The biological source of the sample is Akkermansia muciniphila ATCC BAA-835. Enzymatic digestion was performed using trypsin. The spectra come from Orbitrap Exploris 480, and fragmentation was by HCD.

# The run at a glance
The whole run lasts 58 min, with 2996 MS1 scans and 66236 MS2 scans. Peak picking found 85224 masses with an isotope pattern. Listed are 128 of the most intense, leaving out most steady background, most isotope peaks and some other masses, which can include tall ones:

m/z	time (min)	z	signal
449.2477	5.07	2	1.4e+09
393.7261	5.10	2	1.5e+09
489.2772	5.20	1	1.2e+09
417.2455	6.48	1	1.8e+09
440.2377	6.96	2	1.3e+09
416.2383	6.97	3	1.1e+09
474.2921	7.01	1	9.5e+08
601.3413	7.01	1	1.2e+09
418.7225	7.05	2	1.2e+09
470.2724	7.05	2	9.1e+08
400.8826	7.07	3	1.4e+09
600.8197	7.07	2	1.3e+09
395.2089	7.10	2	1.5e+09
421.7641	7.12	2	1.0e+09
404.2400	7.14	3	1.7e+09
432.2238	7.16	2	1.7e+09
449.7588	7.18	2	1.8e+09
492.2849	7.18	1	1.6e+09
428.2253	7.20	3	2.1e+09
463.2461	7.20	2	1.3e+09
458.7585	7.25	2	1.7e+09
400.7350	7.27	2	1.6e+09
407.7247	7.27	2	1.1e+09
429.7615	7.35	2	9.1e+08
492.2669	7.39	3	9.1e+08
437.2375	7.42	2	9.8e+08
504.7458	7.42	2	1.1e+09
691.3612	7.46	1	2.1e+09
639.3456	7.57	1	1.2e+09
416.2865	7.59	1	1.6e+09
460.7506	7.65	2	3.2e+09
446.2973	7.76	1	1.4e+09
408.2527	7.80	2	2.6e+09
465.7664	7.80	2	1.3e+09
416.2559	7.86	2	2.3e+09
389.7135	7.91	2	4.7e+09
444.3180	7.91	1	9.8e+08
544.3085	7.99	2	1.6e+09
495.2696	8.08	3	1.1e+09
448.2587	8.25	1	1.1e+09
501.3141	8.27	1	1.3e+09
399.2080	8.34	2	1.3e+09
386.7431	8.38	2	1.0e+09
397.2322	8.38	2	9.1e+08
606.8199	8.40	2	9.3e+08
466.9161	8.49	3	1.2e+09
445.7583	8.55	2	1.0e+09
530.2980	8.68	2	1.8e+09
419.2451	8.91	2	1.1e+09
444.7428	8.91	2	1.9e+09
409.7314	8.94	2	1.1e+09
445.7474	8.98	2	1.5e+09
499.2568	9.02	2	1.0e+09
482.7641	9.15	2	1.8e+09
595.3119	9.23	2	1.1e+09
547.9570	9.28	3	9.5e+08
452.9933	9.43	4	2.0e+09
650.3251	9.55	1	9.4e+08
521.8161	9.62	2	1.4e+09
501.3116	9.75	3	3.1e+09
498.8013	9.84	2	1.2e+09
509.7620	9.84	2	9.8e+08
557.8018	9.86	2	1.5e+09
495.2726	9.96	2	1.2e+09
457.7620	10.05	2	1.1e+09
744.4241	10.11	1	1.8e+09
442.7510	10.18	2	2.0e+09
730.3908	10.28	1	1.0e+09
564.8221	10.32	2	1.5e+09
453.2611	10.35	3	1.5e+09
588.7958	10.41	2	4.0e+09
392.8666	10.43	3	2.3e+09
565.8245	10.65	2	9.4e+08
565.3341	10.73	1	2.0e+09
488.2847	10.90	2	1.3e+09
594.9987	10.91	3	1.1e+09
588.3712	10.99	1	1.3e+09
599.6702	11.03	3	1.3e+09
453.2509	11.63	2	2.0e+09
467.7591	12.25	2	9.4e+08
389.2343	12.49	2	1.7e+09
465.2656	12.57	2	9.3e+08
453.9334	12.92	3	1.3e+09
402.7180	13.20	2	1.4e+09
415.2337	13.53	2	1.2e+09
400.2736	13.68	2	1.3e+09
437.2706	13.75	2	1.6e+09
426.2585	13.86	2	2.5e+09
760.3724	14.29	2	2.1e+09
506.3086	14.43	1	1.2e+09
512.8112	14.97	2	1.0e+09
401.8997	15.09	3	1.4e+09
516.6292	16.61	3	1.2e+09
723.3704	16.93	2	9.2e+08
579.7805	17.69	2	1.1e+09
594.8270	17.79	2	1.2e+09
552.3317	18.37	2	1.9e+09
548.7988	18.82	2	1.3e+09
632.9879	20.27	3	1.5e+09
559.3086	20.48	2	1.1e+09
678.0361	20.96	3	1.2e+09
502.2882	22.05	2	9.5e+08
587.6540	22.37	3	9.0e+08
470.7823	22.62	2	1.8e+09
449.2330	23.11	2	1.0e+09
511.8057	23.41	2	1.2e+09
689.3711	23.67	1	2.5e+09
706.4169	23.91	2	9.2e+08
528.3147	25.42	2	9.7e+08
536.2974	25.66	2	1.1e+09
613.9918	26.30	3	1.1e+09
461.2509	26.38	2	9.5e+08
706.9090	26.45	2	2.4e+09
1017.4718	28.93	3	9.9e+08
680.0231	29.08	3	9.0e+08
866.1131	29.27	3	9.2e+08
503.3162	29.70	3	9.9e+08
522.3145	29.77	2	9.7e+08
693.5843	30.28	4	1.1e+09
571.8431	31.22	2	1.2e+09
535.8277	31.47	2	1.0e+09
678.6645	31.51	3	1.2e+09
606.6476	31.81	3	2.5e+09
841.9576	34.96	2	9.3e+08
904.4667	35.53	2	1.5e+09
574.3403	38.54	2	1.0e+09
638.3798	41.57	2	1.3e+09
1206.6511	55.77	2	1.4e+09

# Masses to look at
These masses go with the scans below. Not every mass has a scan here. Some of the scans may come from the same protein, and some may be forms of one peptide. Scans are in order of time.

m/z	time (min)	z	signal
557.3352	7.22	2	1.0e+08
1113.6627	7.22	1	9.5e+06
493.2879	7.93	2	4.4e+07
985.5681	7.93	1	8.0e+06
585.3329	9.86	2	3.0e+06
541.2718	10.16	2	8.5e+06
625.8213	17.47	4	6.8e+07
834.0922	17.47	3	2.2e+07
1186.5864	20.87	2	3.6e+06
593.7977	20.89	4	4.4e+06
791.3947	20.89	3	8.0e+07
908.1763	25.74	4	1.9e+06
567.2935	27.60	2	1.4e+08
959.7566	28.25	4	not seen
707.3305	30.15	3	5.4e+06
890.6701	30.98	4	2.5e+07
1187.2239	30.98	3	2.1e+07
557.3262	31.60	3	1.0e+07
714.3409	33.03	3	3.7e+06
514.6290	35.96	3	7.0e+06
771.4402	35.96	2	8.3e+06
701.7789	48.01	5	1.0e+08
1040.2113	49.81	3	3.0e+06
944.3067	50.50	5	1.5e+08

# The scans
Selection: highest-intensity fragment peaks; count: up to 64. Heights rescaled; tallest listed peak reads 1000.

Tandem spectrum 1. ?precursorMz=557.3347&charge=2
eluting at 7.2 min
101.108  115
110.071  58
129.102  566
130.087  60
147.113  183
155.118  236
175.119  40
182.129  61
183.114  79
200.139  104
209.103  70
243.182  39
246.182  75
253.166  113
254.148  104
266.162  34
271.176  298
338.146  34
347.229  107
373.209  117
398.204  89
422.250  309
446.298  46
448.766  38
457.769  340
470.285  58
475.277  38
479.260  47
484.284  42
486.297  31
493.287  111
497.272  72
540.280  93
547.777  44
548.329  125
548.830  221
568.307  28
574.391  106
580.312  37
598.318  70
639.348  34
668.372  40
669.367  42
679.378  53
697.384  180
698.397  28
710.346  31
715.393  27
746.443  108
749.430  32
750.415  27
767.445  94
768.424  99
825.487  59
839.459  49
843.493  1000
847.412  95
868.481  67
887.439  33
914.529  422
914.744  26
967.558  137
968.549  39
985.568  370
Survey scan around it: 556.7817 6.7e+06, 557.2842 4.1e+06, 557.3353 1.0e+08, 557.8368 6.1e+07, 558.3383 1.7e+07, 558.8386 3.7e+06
Peak annotations: a1 101.108 | y1-H2O 129.102 | y1-NH3 130.087 | y1 147.113 | b2-H2O 182.129 | b2-NH3 183.114 | b2 200.139 | a3 243.182 | y2 246.182 | b3-H2O 253.166 | b3-NH3 254.148 | b3 271.176 | y3 347.229 | int(PGDK) 398.204 | y8²⁺ 422.250 | y4 446.298 | y9-H2O²⁺ 448.766 | y9²⁺ 457.769 | b10-H2O²⁺ 475.277 | b10²⁺ 484.284 | y10²⁺ 493.287 | int(PGDKV) 497.272 | b6 540.280 | p-H2O²⁺ 548.329 | y5 574.391 | int(PGDKVT) 598.318 | b7 668.372 | y7 746.443 | b8-H2O 749.430 | b8-NH3 750.415 | b8 767.445 | y8-H2O 825.487 | y8 843.493 | b9 868.481 | y9 914.529 | b10 967.558 | y10-NH3 968.549 | y10 985.568
Call: KAAPGDKVTVK
Assignment confidence: secure, 99%
Alternative assignments: none
From: Uncharacterized protein (Amuc_1569, B2ULK3)

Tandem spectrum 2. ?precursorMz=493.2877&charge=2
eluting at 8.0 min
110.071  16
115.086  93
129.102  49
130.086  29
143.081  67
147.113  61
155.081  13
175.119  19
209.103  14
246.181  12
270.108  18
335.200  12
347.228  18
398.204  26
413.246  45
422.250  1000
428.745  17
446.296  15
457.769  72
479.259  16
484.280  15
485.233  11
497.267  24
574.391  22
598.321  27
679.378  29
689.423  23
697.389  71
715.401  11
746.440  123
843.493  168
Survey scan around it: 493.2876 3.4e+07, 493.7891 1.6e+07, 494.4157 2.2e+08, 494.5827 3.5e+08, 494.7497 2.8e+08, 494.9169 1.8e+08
Compared with scan 1, this peptide measures about 128.09 Da lighter. The peaks in common include that scan's y2, y3, y4, y5, y7, y8, y8²⁺ and y9²⁺. Moved by the same mass: scan 1's b3 to 143.081 (b2 here).
Peak annotations: a2 115.086 | y1-H2O 129.102 | y1-NH3 130.086 | b2 143.081 | y1 147.113 | int(PG) 155.081 | y2 246.181 | int(PGD) 270.108 | y3 347.228 | int(PGDK) 398.204 | y8-H2O²⁺ 413.246 | y8²⁺ 422.250 | y4 446.296 | y9²⁺ 457.769 | p-H2O²⁺ 484.280 | y5 574.391 | int(PGDKVT) 598.321 | y6 689.423 | y7 746.440 | y8 843.493
Call: AAPGDKVTVK
Assignment confidence: secure, 99%
Alternative assignments: none
From: Uncharacterized protein (Amuc_1569, B2ULK3)

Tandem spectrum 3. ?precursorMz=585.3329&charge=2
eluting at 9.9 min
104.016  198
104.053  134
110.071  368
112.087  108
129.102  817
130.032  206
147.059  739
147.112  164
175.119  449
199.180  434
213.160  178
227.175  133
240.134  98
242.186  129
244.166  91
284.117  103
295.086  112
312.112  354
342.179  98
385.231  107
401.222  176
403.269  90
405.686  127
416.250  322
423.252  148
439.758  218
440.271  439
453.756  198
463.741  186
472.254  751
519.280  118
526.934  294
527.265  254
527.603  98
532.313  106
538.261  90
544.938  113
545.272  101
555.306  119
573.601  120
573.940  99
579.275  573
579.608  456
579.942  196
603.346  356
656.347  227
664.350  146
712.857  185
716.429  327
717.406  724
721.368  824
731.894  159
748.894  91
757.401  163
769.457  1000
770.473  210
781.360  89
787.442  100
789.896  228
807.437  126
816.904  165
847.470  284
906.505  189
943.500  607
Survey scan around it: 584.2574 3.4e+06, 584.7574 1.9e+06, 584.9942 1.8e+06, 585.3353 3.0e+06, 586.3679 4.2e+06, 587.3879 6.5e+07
Peak annotations: nothing assigned
Call: unassigned

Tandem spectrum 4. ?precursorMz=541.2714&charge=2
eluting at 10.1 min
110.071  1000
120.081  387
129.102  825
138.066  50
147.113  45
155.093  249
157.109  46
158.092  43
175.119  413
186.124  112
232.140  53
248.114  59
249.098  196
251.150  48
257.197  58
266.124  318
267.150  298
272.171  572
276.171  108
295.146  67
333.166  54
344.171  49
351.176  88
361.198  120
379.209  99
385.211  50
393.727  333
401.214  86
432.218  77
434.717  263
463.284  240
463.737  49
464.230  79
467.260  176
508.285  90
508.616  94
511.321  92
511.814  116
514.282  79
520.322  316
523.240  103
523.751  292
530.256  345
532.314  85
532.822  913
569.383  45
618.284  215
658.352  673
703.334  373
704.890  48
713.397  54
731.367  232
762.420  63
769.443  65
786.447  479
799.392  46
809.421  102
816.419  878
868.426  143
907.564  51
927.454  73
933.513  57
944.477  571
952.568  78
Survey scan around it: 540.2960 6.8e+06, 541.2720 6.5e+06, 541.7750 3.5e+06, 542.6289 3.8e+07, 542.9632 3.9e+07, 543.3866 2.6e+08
Peak annotations: immonium H 110.071 | y1-H2O 157.109 | y1-NH3 158.092 | y1 175.119 | b2-H2O 248.114 | b2-NH3 249.098 | b2 266.124 | b3-H2O 361.198 | b3 379.209 | y7-NH3²⁺ 464.230 | y4-NH3 523.240 | y5 703.334 | y6-NH3 799.392 | y6 816.419 | y7-NH3 927.454 | y7 944.477
Call: HQLYPMHR
Assignment confidence: secure, 98%
Alternative assignments: none
From: Uncharacterized protein (Amuc_0536, B2UP04)

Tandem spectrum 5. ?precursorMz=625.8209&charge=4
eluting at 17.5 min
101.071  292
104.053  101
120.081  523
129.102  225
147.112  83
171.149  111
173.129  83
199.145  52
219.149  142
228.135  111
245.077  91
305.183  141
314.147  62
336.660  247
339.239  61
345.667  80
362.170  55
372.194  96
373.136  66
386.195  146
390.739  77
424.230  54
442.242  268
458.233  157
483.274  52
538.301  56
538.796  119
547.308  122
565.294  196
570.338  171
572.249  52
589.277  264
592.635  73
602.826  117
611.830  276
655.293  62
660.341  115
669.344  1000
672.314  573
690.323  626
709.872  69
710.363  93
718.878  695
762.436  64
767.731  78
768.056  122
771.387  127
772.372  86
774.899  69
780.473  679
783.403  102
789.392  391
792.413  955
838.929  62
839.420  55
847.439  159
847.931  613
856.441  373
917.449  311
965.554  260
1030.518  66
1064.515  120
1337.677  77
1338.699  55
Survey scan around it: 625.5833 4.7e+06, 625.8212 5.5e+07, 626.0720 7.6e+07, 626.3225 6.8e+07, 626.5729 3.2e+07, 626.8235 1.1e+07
Peak annotations: immonium Q 101.071 | immonium M 104.053 | immonium F 120.081 | y1-H2O 129.102 | y1 147.112 | int(VQ) 228.135 | int(DE) 245.077 | y3 305.183 | int(QGQ) 314.147 | b6-H2O²⁺ 336.660 | int(PIK) 339.239 | b6²⁺ 345.667 | int(FVD) 362.170 | int(DEQ) 373.136 | b7-H2O²⁺ 386.195 | y7²⁺ 390.739 | y4-H2O 424.230 | y4 442.242 | b4 458.233 | y9²⁺ 483.274 | y10-H2O²⁺ 538.301 | y10-NH3²⁺ 538.796 | y10²⁺ 547.308 | y5 570.338 | b5-NH3 572.249 | b5 589.277 | y11-H2O²⁺ 602.826 | y11²⁺ 611.830 | y12-H2O²⁺ 660.341 | y12²⁺ 669.344 | b6-H2O 672.314 | b6 690.323 | y13-H2O²⁺ 709.872 | y13-NH3²⁺ 710.363 | y13²⁺ 718.878 | b7-H2O 771.387 | b7-NH3 772.372 | y7 780.473 | y14-H2O²⁺ 783.403 | b7 789.392 | y14²⁺ 792.413 | y15-H2O²⁺ 847.439 | y15-NH3²⁺ 847.931 | y15²⁺ 856.441 | b8 917.449 | y9 965.554 | b9 1064.515 | y12 1337.677
Call: KNNTMTVQFVDEQGQPIKHSAK
Assignment confidence: secure, 99%
Alternative assignments: none
From: Uncharacterized protein (Amuc_1569, B2ULK3)

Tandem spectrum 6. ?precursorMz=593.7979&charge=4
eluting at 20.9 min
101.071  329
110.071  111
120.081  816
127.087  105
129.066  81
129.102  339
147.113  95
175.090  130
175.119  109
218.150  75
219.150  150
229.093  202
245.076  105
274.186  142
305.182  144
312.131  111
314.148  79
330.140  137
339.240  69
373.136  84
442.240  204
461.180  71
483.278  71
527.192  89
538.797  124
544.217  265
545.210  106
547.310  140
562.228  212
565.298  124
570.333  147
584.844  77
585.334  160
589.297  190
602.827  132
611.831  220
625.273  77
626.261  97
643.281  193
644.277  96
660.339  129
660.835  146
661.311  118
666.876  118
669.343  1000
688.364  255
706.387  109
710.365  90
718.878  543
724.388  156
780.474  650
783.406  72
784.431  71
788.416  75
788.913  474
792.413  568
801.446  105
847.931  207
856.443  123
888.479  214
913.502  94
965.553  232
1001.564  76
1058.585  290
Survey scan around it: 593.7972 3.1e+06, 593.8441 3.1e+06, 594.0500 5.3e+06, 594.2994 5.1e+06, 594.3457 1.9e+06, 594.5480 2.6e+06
Against scan 5, the neutral mass is about 128.09 Da lighter. Shared peaks include that scan's y9, y9²⁺, y10²⁺, y11²⁺, y12²⁺, y13²⁺, y14²⁺ and y15²⁺. Shifted by that mass: scan 5's b4 to 330.140 (b3 here), b5 to 461.180 (b4 here), b6 to 562.228 (b5 here).
Peak annotations: immonium Q 101.071 | immonium H 110.071 | immonium F 120.081 | y1-H2O 129.102 | y1 147.113 | y2 218.150 | b2 229.093 | int(DE) 245.076 | y3 305.182 | b3-H2O 312.131 | int(QGQ) 314.148 | b3 330.140 | int(PIK) 339.240 | int(DEQ) 373.136 | y4 442.240 | b4 461.180 | y9²⁺ 483.278 | y10-NH3²⁺ 538.797 | b5-H2O 544.217 | y10²⁺ 547.310 | b5 562.228 | y5 570.333 | p-H2O⁴⁺ 589.297 | y11-H2O²⁺ 602.827 | y11²⁺ 611.831 | b6-H2O 643.281 | b6-NH3 644.277 | y12-H2O²⁺ 660.339 | y12-NH3²⁺ 660.835 | y12²⁺ 669.343 | y13-NH3²⁺ 710.365 | y13²⁺ 718.878 | y7 780.474 | y14-H2O²⁺ 783.406 | y14²⁺ 792.413 | y15-NH3²⁺ 847.931 | y15²⁺ 856.443 | y9 965.553
Call: NNTMTVQFVDEQGQPIKHSAK
Assignment confidence: secure, 99%
Alternative assignments: none
From: Uncharacterized protein (Amuc_1569, B2ULK3)
Likely interfering peptide: KGLSIVADEVR, charge 2, m/z 593.85; its peaks: y1 175.119 | y2 274.186 | y6 688.364 | y7 801.446 | y8 888.479 | b9 913.502 | y9 1001.564 | y10 1058.585

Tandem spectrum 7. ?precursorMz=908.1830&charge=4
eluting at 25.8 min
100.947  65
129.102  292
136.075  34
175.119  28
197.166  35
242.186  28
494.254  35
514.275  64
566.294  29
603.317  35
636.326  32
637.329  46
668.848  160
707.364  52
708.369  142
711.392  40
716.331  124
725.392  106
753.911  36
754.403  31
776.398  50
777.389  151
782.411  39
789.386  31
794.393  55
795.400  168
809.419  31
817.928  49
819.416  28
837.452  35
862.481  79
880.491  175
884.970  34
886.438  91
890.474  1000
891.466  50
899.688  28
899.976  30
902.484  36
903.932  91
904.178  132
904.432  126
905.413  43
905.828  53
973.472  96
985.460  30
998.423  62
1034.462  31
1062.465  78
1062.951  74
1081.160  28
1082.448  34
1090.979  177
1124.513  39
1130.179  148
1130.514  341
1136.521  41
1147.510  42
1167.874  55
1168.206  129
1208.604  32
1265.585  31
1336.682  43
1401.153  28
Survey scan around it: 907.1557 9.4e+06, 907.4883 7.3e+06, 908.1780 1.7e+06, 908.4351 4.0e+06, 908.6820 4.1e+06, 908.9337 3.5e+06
Peak annotations: immonium Y 136.075 | y1 175.119 | b2 242.186 | y4 514.275 | b11²⁺ 668.848 | y6 716.331 | b12²⁺ 725.392 | b13²⁺ 753.911 | b14²⁺ 782.411 | b15-NH3²⁺ 809.419 | b15²⁺ 817.928 | y8 886.438 | p-NH3⁴⁺ 903.932 | p-NH3⁴⁺ iso1 904.178 | p-NH3⁴⁺ iso2 904.432 | y9 973.472 | y18²⁺ 998.423 | y20²⁺ 1062.465 | y30³⁺ 1081.160 | y21-NH3²⁺ 1082.448 | y21²⁺ 1090.979 | y31³⁺ 1130.179 | y31³⁺ iso1 1130.514 | y10 1136.521 | y22²⁺ 1147.510 | y32³⁺ 1167.874 | y32³⁺ iso1 1168.206 | y11 1265.585 | b11 1336.682 | b26²⁺ 1401.153
Call: KIFISREEFGEIGGAGEGDKEDEYSGISDTHTR
Assignment confidence: secure, 99%
Alternative assignments: none
From: Binding-protein-dependent transport systems inner membrane component (Amuc_1855, B2UN58)

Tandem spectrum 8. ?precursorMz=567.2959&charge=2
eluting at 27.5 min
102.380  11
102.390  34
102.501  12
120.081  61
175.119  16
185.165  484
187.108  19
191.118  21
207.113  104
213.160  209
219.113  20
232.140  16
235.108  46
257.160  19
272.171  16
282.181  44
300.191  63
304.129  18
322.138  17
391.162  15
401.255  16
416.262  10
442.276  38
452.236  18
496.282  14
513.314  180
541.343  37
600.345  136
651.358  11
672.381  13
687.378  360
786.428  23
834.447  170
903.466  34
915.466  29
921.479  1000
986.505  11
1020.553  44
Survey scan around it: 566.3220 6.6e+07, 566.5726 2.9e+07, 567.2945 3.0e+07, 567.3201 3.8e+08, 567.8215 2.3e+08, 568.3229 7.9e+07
Peak annotations: immonium F 120.081 | y1 175.119 | a2 191.118 | b2 219.113 | y2 272.171 | y4 442.276 | y5 541.343 | y6 672.381 | y7 786.428 | y8 915.466 | y9 986.505
Call: FAENMVGLPR
Assignment confidence: probable, 90%
Alternative assignments: none
From: Uncharacterized protein (Amuc_1569, B2ULK3)
Likely interfering peptide: LVSFSSPALGR, charge 2, m/z 567.32; its peaks: b2 213.160 | y2 232.140 | b3 300.191 | y4 416.262 | y5 513.314 | y6 600.345 | y7 687.378 | y8 834.447 | y9 921.479

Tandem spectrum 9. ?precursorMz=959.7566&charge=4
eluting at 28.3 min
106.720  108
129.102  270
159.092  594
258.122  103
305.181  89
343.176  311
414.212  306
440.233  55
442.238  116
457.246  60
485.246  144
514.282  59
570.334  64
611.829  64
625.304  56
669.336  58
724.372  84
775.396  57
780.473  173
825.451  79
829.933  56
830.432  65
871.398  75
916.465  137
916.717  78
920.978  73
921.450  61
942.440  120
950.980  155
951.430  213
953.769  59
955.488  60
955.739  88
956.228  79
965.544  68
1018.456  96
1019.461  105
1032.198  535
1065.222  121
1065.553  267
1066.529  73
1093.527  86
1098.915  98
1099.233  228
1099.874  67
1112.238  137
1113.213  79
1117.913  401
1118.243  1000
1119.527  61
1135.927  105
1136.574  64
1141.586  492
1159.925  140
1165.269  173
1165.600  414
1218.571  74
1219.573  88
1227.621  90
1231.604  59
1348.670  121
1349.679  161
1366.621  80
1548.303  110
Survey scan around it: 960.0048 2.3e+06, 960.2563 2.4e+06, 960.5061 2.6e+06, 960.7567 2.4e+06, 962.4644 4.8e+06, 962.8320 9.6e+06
Relative to scan 5, the neutral mass is about 1335.74 Da heavier. Recurring here: that scan's y3, y4, y5, y7, y9, y11²⁺ and y12²⁺.
Peak annotations: a2 129.102 | immonium W 159.092 | int(WA) 258.122 | y3 305.181 | b3 343.176 | b4 414.212 | y4 442.238 | b5 485.246 | y5 570.334 | y11²⁺ 611.829 | b7-H2O 625.304 | y12²⁺ 669.336 | b8-H2O 724.372 | y7 780.473 | p-NH3⁴⁺ 955.488 | p-NH3⁴⁺ iso1 955.739 | y9 965.544 | y27³⁺ 1032.198 | y28³⁺ 1065.222 | y28³⁺ iso1 1065.553 | y29³⁺ 1098.915 | y30³⁺ 1117.913 | y30³⁺ iso1 1118.243 | y31³⁺ 1141.586 | y32³⁺ 1165.269 | y32³⁺ iso1 1165.600
Call: GVWAAGTVPVEIRKNNTMTVQFVDEQGQPIKHSAK
Assignment confidence: probable, 90%
Alternative assignments: none
From: Uncharacterized protein (Amuc_1569, B2ULK3)

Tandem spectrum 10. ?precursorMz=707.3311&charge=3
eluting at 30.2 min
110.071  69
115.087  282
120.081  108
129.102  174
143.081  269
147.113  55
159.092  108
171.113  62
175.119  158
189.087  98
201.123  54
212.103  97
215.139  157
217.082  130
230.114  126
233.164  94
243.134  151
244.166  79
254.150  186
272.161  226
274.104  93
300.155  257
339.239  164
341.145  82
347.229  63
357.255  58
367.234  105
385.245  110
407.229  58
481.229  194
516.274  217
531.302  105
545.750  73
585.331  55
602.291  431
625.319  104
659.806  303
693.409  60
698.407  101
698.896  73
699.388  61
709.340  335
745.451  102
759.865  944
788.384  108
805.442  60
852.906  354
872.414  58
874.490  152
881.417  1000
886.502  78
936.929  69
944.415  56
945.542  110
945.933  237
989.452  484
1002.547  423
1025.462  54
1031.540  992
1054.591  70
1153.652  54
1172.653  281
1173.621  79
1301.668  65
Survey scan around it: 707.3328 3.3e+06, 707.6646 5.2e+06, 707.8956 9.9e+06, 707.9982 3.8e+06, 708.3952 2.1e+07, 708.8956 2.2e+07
Peak annotations: a2 115.087 | b2 143.081 | immonium W 159.092 | y1 175.119 | int(SE-CO) 189.087 | int(TV) 201.123 | b3-H2O 212.103 | int(SE) 217.082 | b3 230.114 | int(SEG) 274.104 | b4-H2O 341.145 | y8²⁺ 481.229 | y4 531.302 | y9²⁺ 545.750 | y10²⁺ 602.291 | y11²⁺ 659.806 | y12²⁺ 709.340 | y13²⁺ 759.865 | y14²⁺ 852.906 | y15-H2O²⁺ 872.414 | y15²⁺ 881.417 | y16-H2O²⁺ 936.929 | y16²⁺ 945.933 | y17²⁺ 989.452
Call: AASEGWTVDIESPMDRAER
Assignment confidence: secure, 99%
Alternative assignments: none
From: Binding-protein-dependent transport systems inner membrane component (Amuc_1855, B2UN58)
Likely interfering peptide: IEGLGAEADLVTVK, charge 2, m/z 707.89; its peaks: y1 147.113 | b2 243.134 | b3 300.155 | y3 347.229 | y8 874.490 | y10 1002.547 | y12 1172.653

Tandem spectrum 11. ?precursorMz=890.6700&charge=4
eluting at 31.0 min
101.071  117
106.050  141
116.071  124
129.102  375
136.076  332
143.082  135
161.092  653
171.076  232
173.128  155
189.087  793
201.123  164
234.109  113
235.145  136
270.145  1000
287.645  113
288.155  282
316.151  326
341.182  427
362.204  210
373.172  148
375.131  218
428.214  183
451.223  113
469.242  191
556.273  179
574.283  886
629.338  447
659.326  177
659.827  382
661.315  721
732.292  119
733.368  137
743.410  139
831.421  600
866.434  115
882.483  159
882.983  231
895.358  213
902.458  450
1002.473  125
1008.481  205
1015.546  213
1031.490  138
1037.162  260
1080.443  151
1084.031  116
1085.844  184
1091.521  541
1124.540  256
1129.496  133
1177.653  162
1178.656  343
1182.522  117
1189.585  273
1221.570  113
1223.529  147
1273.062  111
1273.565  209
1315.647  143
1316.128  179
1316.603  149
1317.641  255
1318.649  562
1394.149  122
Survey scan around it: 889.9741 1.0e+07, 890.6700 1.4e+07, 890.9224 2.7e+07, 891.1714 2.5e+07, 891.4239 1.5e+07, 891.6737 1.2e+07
Peak annotations: immonium Q 101.071 | y1 106.050 | immonium Y 136.076 | a2 161.092 | b2-H2O 171.076 | int(LS-CO) 173.128 | b2 189.087 | int(LS) 201.123 | y2 234.109 | b3-H2O 270.145 | y5²⁺ 287.645 | b3 288.155 | int(PDK) 341.182 | y3 362.204 | int(SPDK) 428.214 | b4 451.223 | int(PDKQ) 469.242 | y5-H2O 556.273 | y5 574.283 | y6 661.315 | y8 831.421 | y16²⁺ 866.434 | y9 902.458 | y10 1015.546 | y28³⁺ 1037.162 | y30³⁺ 1124.540 | y22²⁺ 1189.585 | b21²⁺ 1223.529 | b22²⁺ 1273.062 | b22²⁺ iso1 1273.565
Call: TSVYSTQYHDPDTGYIMDKQDVLAGLSPDKQS
Assignment confidence: secure, 99%
Alternative assignments: none
From: Uncharacterized protein (Amuc_0536, B2UP04)

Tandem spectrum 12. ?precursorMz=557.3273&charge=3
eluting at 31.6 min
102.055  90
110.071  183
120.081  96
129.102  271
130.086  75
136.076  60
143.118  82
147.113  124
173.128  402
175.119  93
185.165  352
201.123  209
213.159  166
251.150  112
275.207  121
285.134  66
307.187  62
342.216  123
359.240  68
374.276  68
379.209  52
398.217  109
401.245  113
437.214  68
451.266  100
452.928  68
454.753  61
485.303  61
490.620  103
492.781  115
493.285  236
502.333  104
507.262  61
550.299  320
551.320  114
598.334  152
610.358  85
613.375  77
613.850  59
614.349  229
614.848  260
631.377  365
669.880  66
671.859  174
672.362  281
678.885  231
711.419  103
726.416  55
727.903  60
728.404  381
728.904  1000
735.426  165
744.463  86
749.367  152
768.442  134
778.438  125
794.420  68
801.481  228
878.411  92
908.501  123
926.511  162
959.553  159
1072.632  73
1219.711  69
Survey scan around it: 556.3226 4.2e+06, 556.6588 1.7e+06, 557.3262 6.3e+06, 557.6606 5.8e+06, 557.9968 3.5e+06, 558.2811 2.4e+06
Peak annotations: immonium E 102.055 | immonium H 110.071 | immonium F 120.081 | y1-H2O 129.102 | y1-NH3 130.086 | y1 147.113 | a2 173.128 | b2 201.123 | int(LH) 251.150 | y2 275.207 | int(HF) 285.134 | y5-H2O²⁺ 307.187 | y3 374.276 | int(LHF) 398.217 | y7²⁺ 401.245 | b4 451.266 | y12³⁺ 452.928 | b9-H2O²⁺ 454.753 | y4-NH3 485.303 | y13³⁺ 490.620 | y4 502.333 | p-H2O³⁺ 551.320 | b5 598.334 | y11²⁺ 610.358 | y5-NH3 614.349 | y5 631.377 | y12-H2O²⁺ 669.880 | y12²⁺ 678.885 | b6 711.419 | y13-H2O²⁺ 726.416 | y13²⁺ 735.426 | y6 744.463 | b7 768.442 | y7 801.481 | b9-H2O 908.501 | b9 926.511 | y9 959.553 | y10 1072.632 | y11 1219.711
Call: SLLHFLGTGLEQVKK
Assignment confidence: secure, 99%
Alternative assignments: none
From: site-specific DNA-methyltransferase (adenine-specific) (Amuc_1905, B2UNK3)

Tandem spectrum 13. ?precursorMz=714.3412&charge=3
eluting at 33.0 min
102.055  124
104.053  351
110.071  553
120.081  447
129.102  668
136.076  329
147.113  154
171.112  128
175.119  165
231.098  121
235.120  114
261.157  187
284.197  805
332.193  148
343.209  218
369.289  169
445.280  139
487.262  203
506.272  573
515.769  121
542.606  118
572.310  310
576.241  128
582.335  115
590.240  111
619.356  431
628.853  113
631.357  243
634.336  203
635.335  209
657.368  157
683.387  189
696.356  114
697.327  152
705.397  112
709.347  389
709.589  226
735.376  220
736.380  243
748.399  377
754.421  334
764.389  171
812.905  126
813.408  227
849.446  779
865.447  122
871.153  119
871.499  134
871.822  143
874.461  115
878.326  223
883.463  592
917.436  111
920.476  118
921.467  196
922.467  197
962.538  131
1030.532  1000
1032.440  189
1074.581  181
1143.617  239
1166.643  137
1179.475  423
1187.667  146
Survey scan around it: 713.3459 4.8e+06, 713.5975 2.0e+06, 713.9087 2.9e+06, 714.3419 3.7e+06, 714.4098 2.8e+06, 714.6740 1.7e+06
Peak annotations: immonium E 102.055 | immonium M 104.053 | immonium H 110.071 | immonium F 120.081 | immonium Y 136.076 | y1 175.119 | y3 343.209 | y4 506.272 | b10²⁺ 590.240 | y5 619.356 | y6 748.399 | y7 849.446 | b7 878.326 | y8 962.538 | b10 1179.475
Call: YMETHESPGFITELYAPR
Assignment confidence: secure, 99%
Alternative assignments: none
From: site-specific DNA-methyltransferase (adenine-specific) (Amuc_1905, B2UNK3)
Likely interfering peptide: LGLLFEATHLANK, charge 2, m/z 713.91; its peaks: y1 147.113 | b2 171.112 | y2 261.157 | b3 284.197 | y3 332.193 | y4 445.280 | y5 582.335 | y6 683.387 | y7 754.421 | y8 883.463 | y9 1030.532 | y10 1143.617

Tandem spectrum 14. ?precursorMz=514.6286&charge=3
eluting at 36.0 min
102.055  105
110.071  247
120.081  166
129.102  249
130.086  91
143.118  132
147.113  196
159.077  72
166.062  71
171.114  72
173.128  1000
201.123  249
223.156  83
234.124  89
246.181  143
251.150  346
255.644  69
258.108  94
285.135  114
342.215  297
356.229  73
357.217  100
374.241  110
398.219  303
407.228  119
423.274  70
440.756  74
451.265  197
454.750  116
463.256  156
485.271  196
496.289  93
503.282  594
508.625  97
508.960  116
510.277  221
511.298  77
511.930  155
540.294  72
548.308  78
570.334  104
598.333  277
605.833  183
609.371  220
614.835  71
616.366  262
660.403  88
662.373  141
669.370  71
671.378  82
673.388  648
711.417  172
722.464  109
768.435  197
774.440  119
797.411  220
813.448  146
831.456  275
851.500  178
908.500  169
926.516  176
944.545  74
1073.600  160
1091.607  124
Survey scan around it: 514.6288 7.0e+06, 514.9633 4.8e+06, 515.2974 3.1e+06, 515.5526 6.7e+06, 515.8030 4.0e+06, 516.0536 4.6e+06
Compared with scan 12, this peptide measures about 128.10 Da lighter. The peaks in common include that scan's b2, b4, b5, b6, b7, b9 and y1. Moved by the same mass: scan 12's y3 to 246.181 (y2 here), y4 to 374.241 (y3 here), y5 to 503.282 (y4 here), y6 to 616.366 (y5 here), y7 to 673.388 (y6 here).
Peak annotations: immonium E 102.055 | immonium H 110.071 | immonium F 120.081 | y1-H2O 129.102 | y1-NH3 130.086 | int(LG-CO) 143.118 | y1 147.113 | int(GT) 159.077 | int(LG) 171.114 | a2 173.128 | b2 201.123 | int(LH-CO) 223.156 | y2 246.181 | int(LH) 251.150 | int(EQ) 258.108 | int(HF) 285.135 | y3-H2O 356.229 | y3-NH3 357.217 | y3 374.241 | int(LHF) 398.219 | y8-H2O²⁺ 407.228 | a4 423.274 | b4 451.265 | b9-H2O²⁺ 454.750 | y4-H2O 485.271 | y4 503.282 | p-H2O³⁺ 508.625 | p-H2O³⁺ iso1 508.960 | b10-H2O²⁺ 511.298 | b5 598.333 | y11-H2O²⁺ 605.833 | y11²⁺ 614.835 | y5 616.366 | y12-H2O²⁺ 662.373 | y12²⁺ 671.378 | y6 673.388 | b6 711.417 | b7 768.435 | y7 774.440 | y8-H2O 813.448 | y8 831.456 | b9-H2O 908.500 | b9 926.516 | y9 944.545 | y10-H2O 1073.600 | y10 1091.607
Call: SLLHFLGTGLEQVK
Assignment confidence: secure, 99%
Alternative assignments: none
From: site-specific DNA-methyltransferase (adenine-specific) (Amuc_1905, B2UNK3)
Likely interfering peptide: RPELLLELAVKGMVPHTR, charge 4, m/z 515.55; its peaks: b4 496.289 | y4 510.277 | b5 609.371 | y7 797.411 | b7 851.500

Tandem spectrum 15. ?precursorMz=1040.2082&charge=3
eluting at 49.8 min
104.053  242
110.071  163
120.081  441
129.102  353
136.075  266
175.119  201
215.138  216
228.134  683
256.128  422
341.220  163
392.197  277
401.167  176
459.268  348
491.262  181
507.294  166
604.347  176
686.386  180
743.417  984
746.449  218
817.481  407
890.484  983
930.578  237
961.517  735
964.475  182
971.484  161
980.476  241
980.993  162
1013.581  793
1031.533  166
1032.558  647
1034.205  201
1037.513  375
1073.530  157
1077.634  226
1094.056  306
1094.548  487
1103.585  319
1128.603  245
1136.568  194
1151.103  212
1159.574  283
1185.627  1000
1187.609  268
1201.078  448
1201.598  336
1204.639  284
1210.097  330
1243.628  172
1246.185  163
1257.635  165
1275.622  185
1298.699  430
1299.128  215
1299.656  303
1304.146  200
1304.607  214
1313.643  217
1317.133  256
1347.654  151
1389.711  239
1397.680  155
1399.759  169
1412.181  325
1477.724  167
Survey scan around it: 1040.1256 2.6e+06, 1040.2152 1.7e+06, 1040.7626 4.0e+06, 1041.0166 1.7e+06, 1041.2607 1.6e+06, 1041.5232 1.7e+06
Peak annotations: immonium M 104.053 | immonium F 120.081 | y1-H2O 129.102 | b3 228.134 | b4 341.220 | y3 392.197 | int(IGDD) 401.167 | y4 491.262 | y9²⁺ 507.294 | y5 604.347 | b10 971.484 | y9 1013.581 | p-H2O³⁺ 1034.205 | y10 1128.603 | y11 1185.627 | b24²⁺ 1201.598 | y23²⁺ 1246.185 | y12 1298.699 | y26²⁺ 1389.711 | b14-NH3 1397.680 | y13 1399.759
Call: GAVIGDDPVFSKN(+0.98)IASFTIGDPAQLLVNMK
Assignment confidence: favoured, 80%
Alternative assignments: none
From: Uncharacterized protein (Amuc_1569, B2ULK3), if the peptide is right

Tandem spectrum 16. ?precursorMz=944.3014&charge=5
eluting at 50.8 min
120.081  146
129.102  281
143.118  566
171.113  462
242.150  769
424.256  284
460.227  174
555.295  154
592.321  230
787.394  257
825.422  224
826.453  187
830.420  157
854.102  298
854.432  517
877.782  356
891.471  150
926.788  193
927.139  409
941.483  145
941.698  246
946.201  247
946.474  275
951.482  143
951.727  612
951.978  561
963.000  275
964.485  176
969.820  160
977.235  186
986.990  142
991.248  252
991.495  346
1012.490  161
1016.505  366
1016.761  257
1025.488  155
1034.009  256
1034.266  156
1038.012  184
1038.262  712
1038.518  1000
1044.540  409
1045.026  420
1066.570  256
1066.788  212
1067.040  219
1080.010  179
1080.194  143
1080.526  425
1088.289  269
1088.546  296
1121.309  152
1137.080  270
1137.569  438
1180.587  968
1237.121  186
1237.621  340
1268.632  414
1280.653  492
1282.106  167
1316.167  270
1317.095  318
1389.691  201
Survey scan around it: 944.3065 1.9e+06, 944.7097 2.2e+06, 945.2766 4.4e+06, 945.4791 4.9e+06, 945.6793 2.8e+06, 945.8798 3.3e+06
Peak annotations: nothing assigned
Call: none found

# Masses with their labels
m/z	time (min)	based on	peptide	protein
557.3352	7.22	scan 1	KAAPGDKVTVK	Uncharacterized protein (B2ULK3)
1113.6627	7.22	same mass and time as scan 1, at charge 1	KAAPGDKVTVK	Uncharacterized protein (B2ULK3)
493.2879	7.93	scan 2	AAPGDKVTVK	Uncharacterized protein (B2ULK3)
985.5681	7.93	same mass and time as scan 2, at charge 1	AAPGDKVTVK	Uncharacterized protein (B2ULK3)
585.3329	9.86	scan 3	unknown	-
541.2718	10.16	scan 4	HQLYPMHR	Uncharacterized protein (B2UP04)
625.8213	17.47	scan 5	KNNTMTVQFVDEQGQPIKHSAK	Uncharacterized protein (B2ULK3)
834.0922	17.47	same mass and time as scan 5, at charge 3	KNNTMTVQFVDEQGQPIKHSAK	Uncharacterized protein (B2ULK3)
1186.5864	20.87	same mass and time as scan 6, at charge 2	NNTMTVQFVDEQGQPIKHSAK	Uncharacterized protein (B2ULK3)
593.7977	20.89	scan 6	NNTMTVQFVDEQGQPIKHSAK	Uncharacterized protein (B2ULK3)
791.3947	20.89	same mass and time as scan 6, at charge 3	NNTMTVQFVDEQGQPIKHSAK	Uncharacterized protein (B2ULK3)
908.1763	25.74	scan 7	KIFISREEFGEIGGAGEGDKEDEYSGISDTHTR	Binding-protein-dependent transport systems inner membrane component (B2UN58)
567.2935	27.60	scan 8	FAENMVGLPR	Uncharacterized protein (B2ULK3)
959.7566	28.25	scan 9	GVWAAGTVPVEIRKNNTMTVQFVDEQGQPIKHSAK	Uncharacterized protein (B2ULK3)
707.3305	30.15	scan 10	AASEGWTVDIESPMDRAER	Binding-protein-dependent transport systems inner membrane component (B2UN58)
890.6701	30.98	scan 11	TSVYSTQYHDPDTGYIMDKQDVLAGLSPDKQS	Uncharacterized protein (B2UP04)
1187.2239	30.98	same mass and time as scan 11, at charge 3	TSVYSTQYHDPDTGYIMDKQDVLAGLSPDKQS	Uncharacterized protein (B2UP04)
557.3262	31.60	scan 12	SLLHFLGTGLEQVKK	site-specific DNA-methyltransferase (adenine-specific) (B2UNK3)
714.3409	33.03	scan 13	YMETHESPGFITELYAPR	site-specific DNA-methyltransferase (adenine-specific) (B2UNK3)
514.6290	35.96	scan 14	SLLHFLGTGLEQVK	site-specific DNA-methyltransferase (adenine-specific) (B2UNK3)
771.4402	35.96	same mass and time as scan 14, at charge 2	SLLHFLGTGLEQVK	site-specific DNA-methyltransferase (adenine-specific) (B2UNK3)
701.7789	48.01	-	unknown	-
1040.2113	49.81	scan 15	GAVIGDDPVFSKN(+0.98)IASFTIGDPAQLLVNMK (uncertain)	Uncharacterized protein (B2ULK3), if the peptide is right
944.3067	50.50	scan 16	unknown	-

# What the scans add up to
- Scans 1, 2, 5, 6, 8 and 9: 6 peptides of Uncharacterized protein (Amuc_1569, B2ULK3). These scans cover residues 42-51, 60-70 and 103-137 of its 173 residues. Scan 15 may belong here too.
- Scans 4 and 11: 2 peptides of Uncharacterized protein (Amuc_0536, B2UP04). These scans cover residues 167-174 and 228-259 of its 259 residues.
- Scans 7 and 10: 2 peptides of Binding-protein-dependent transport systems inner membrane component (Amuc_1855, B2UN58). These scans cover residues 93-125 and 160-178 of its 462 residues.
- Scans 12, 13 and 14: 3 peptides of site-specific DNA-methyltransferase (adenine-specific) (Amuc_1905, B2UNK3). These scans cover residues 21-35 and 103-120 of its 364 residues.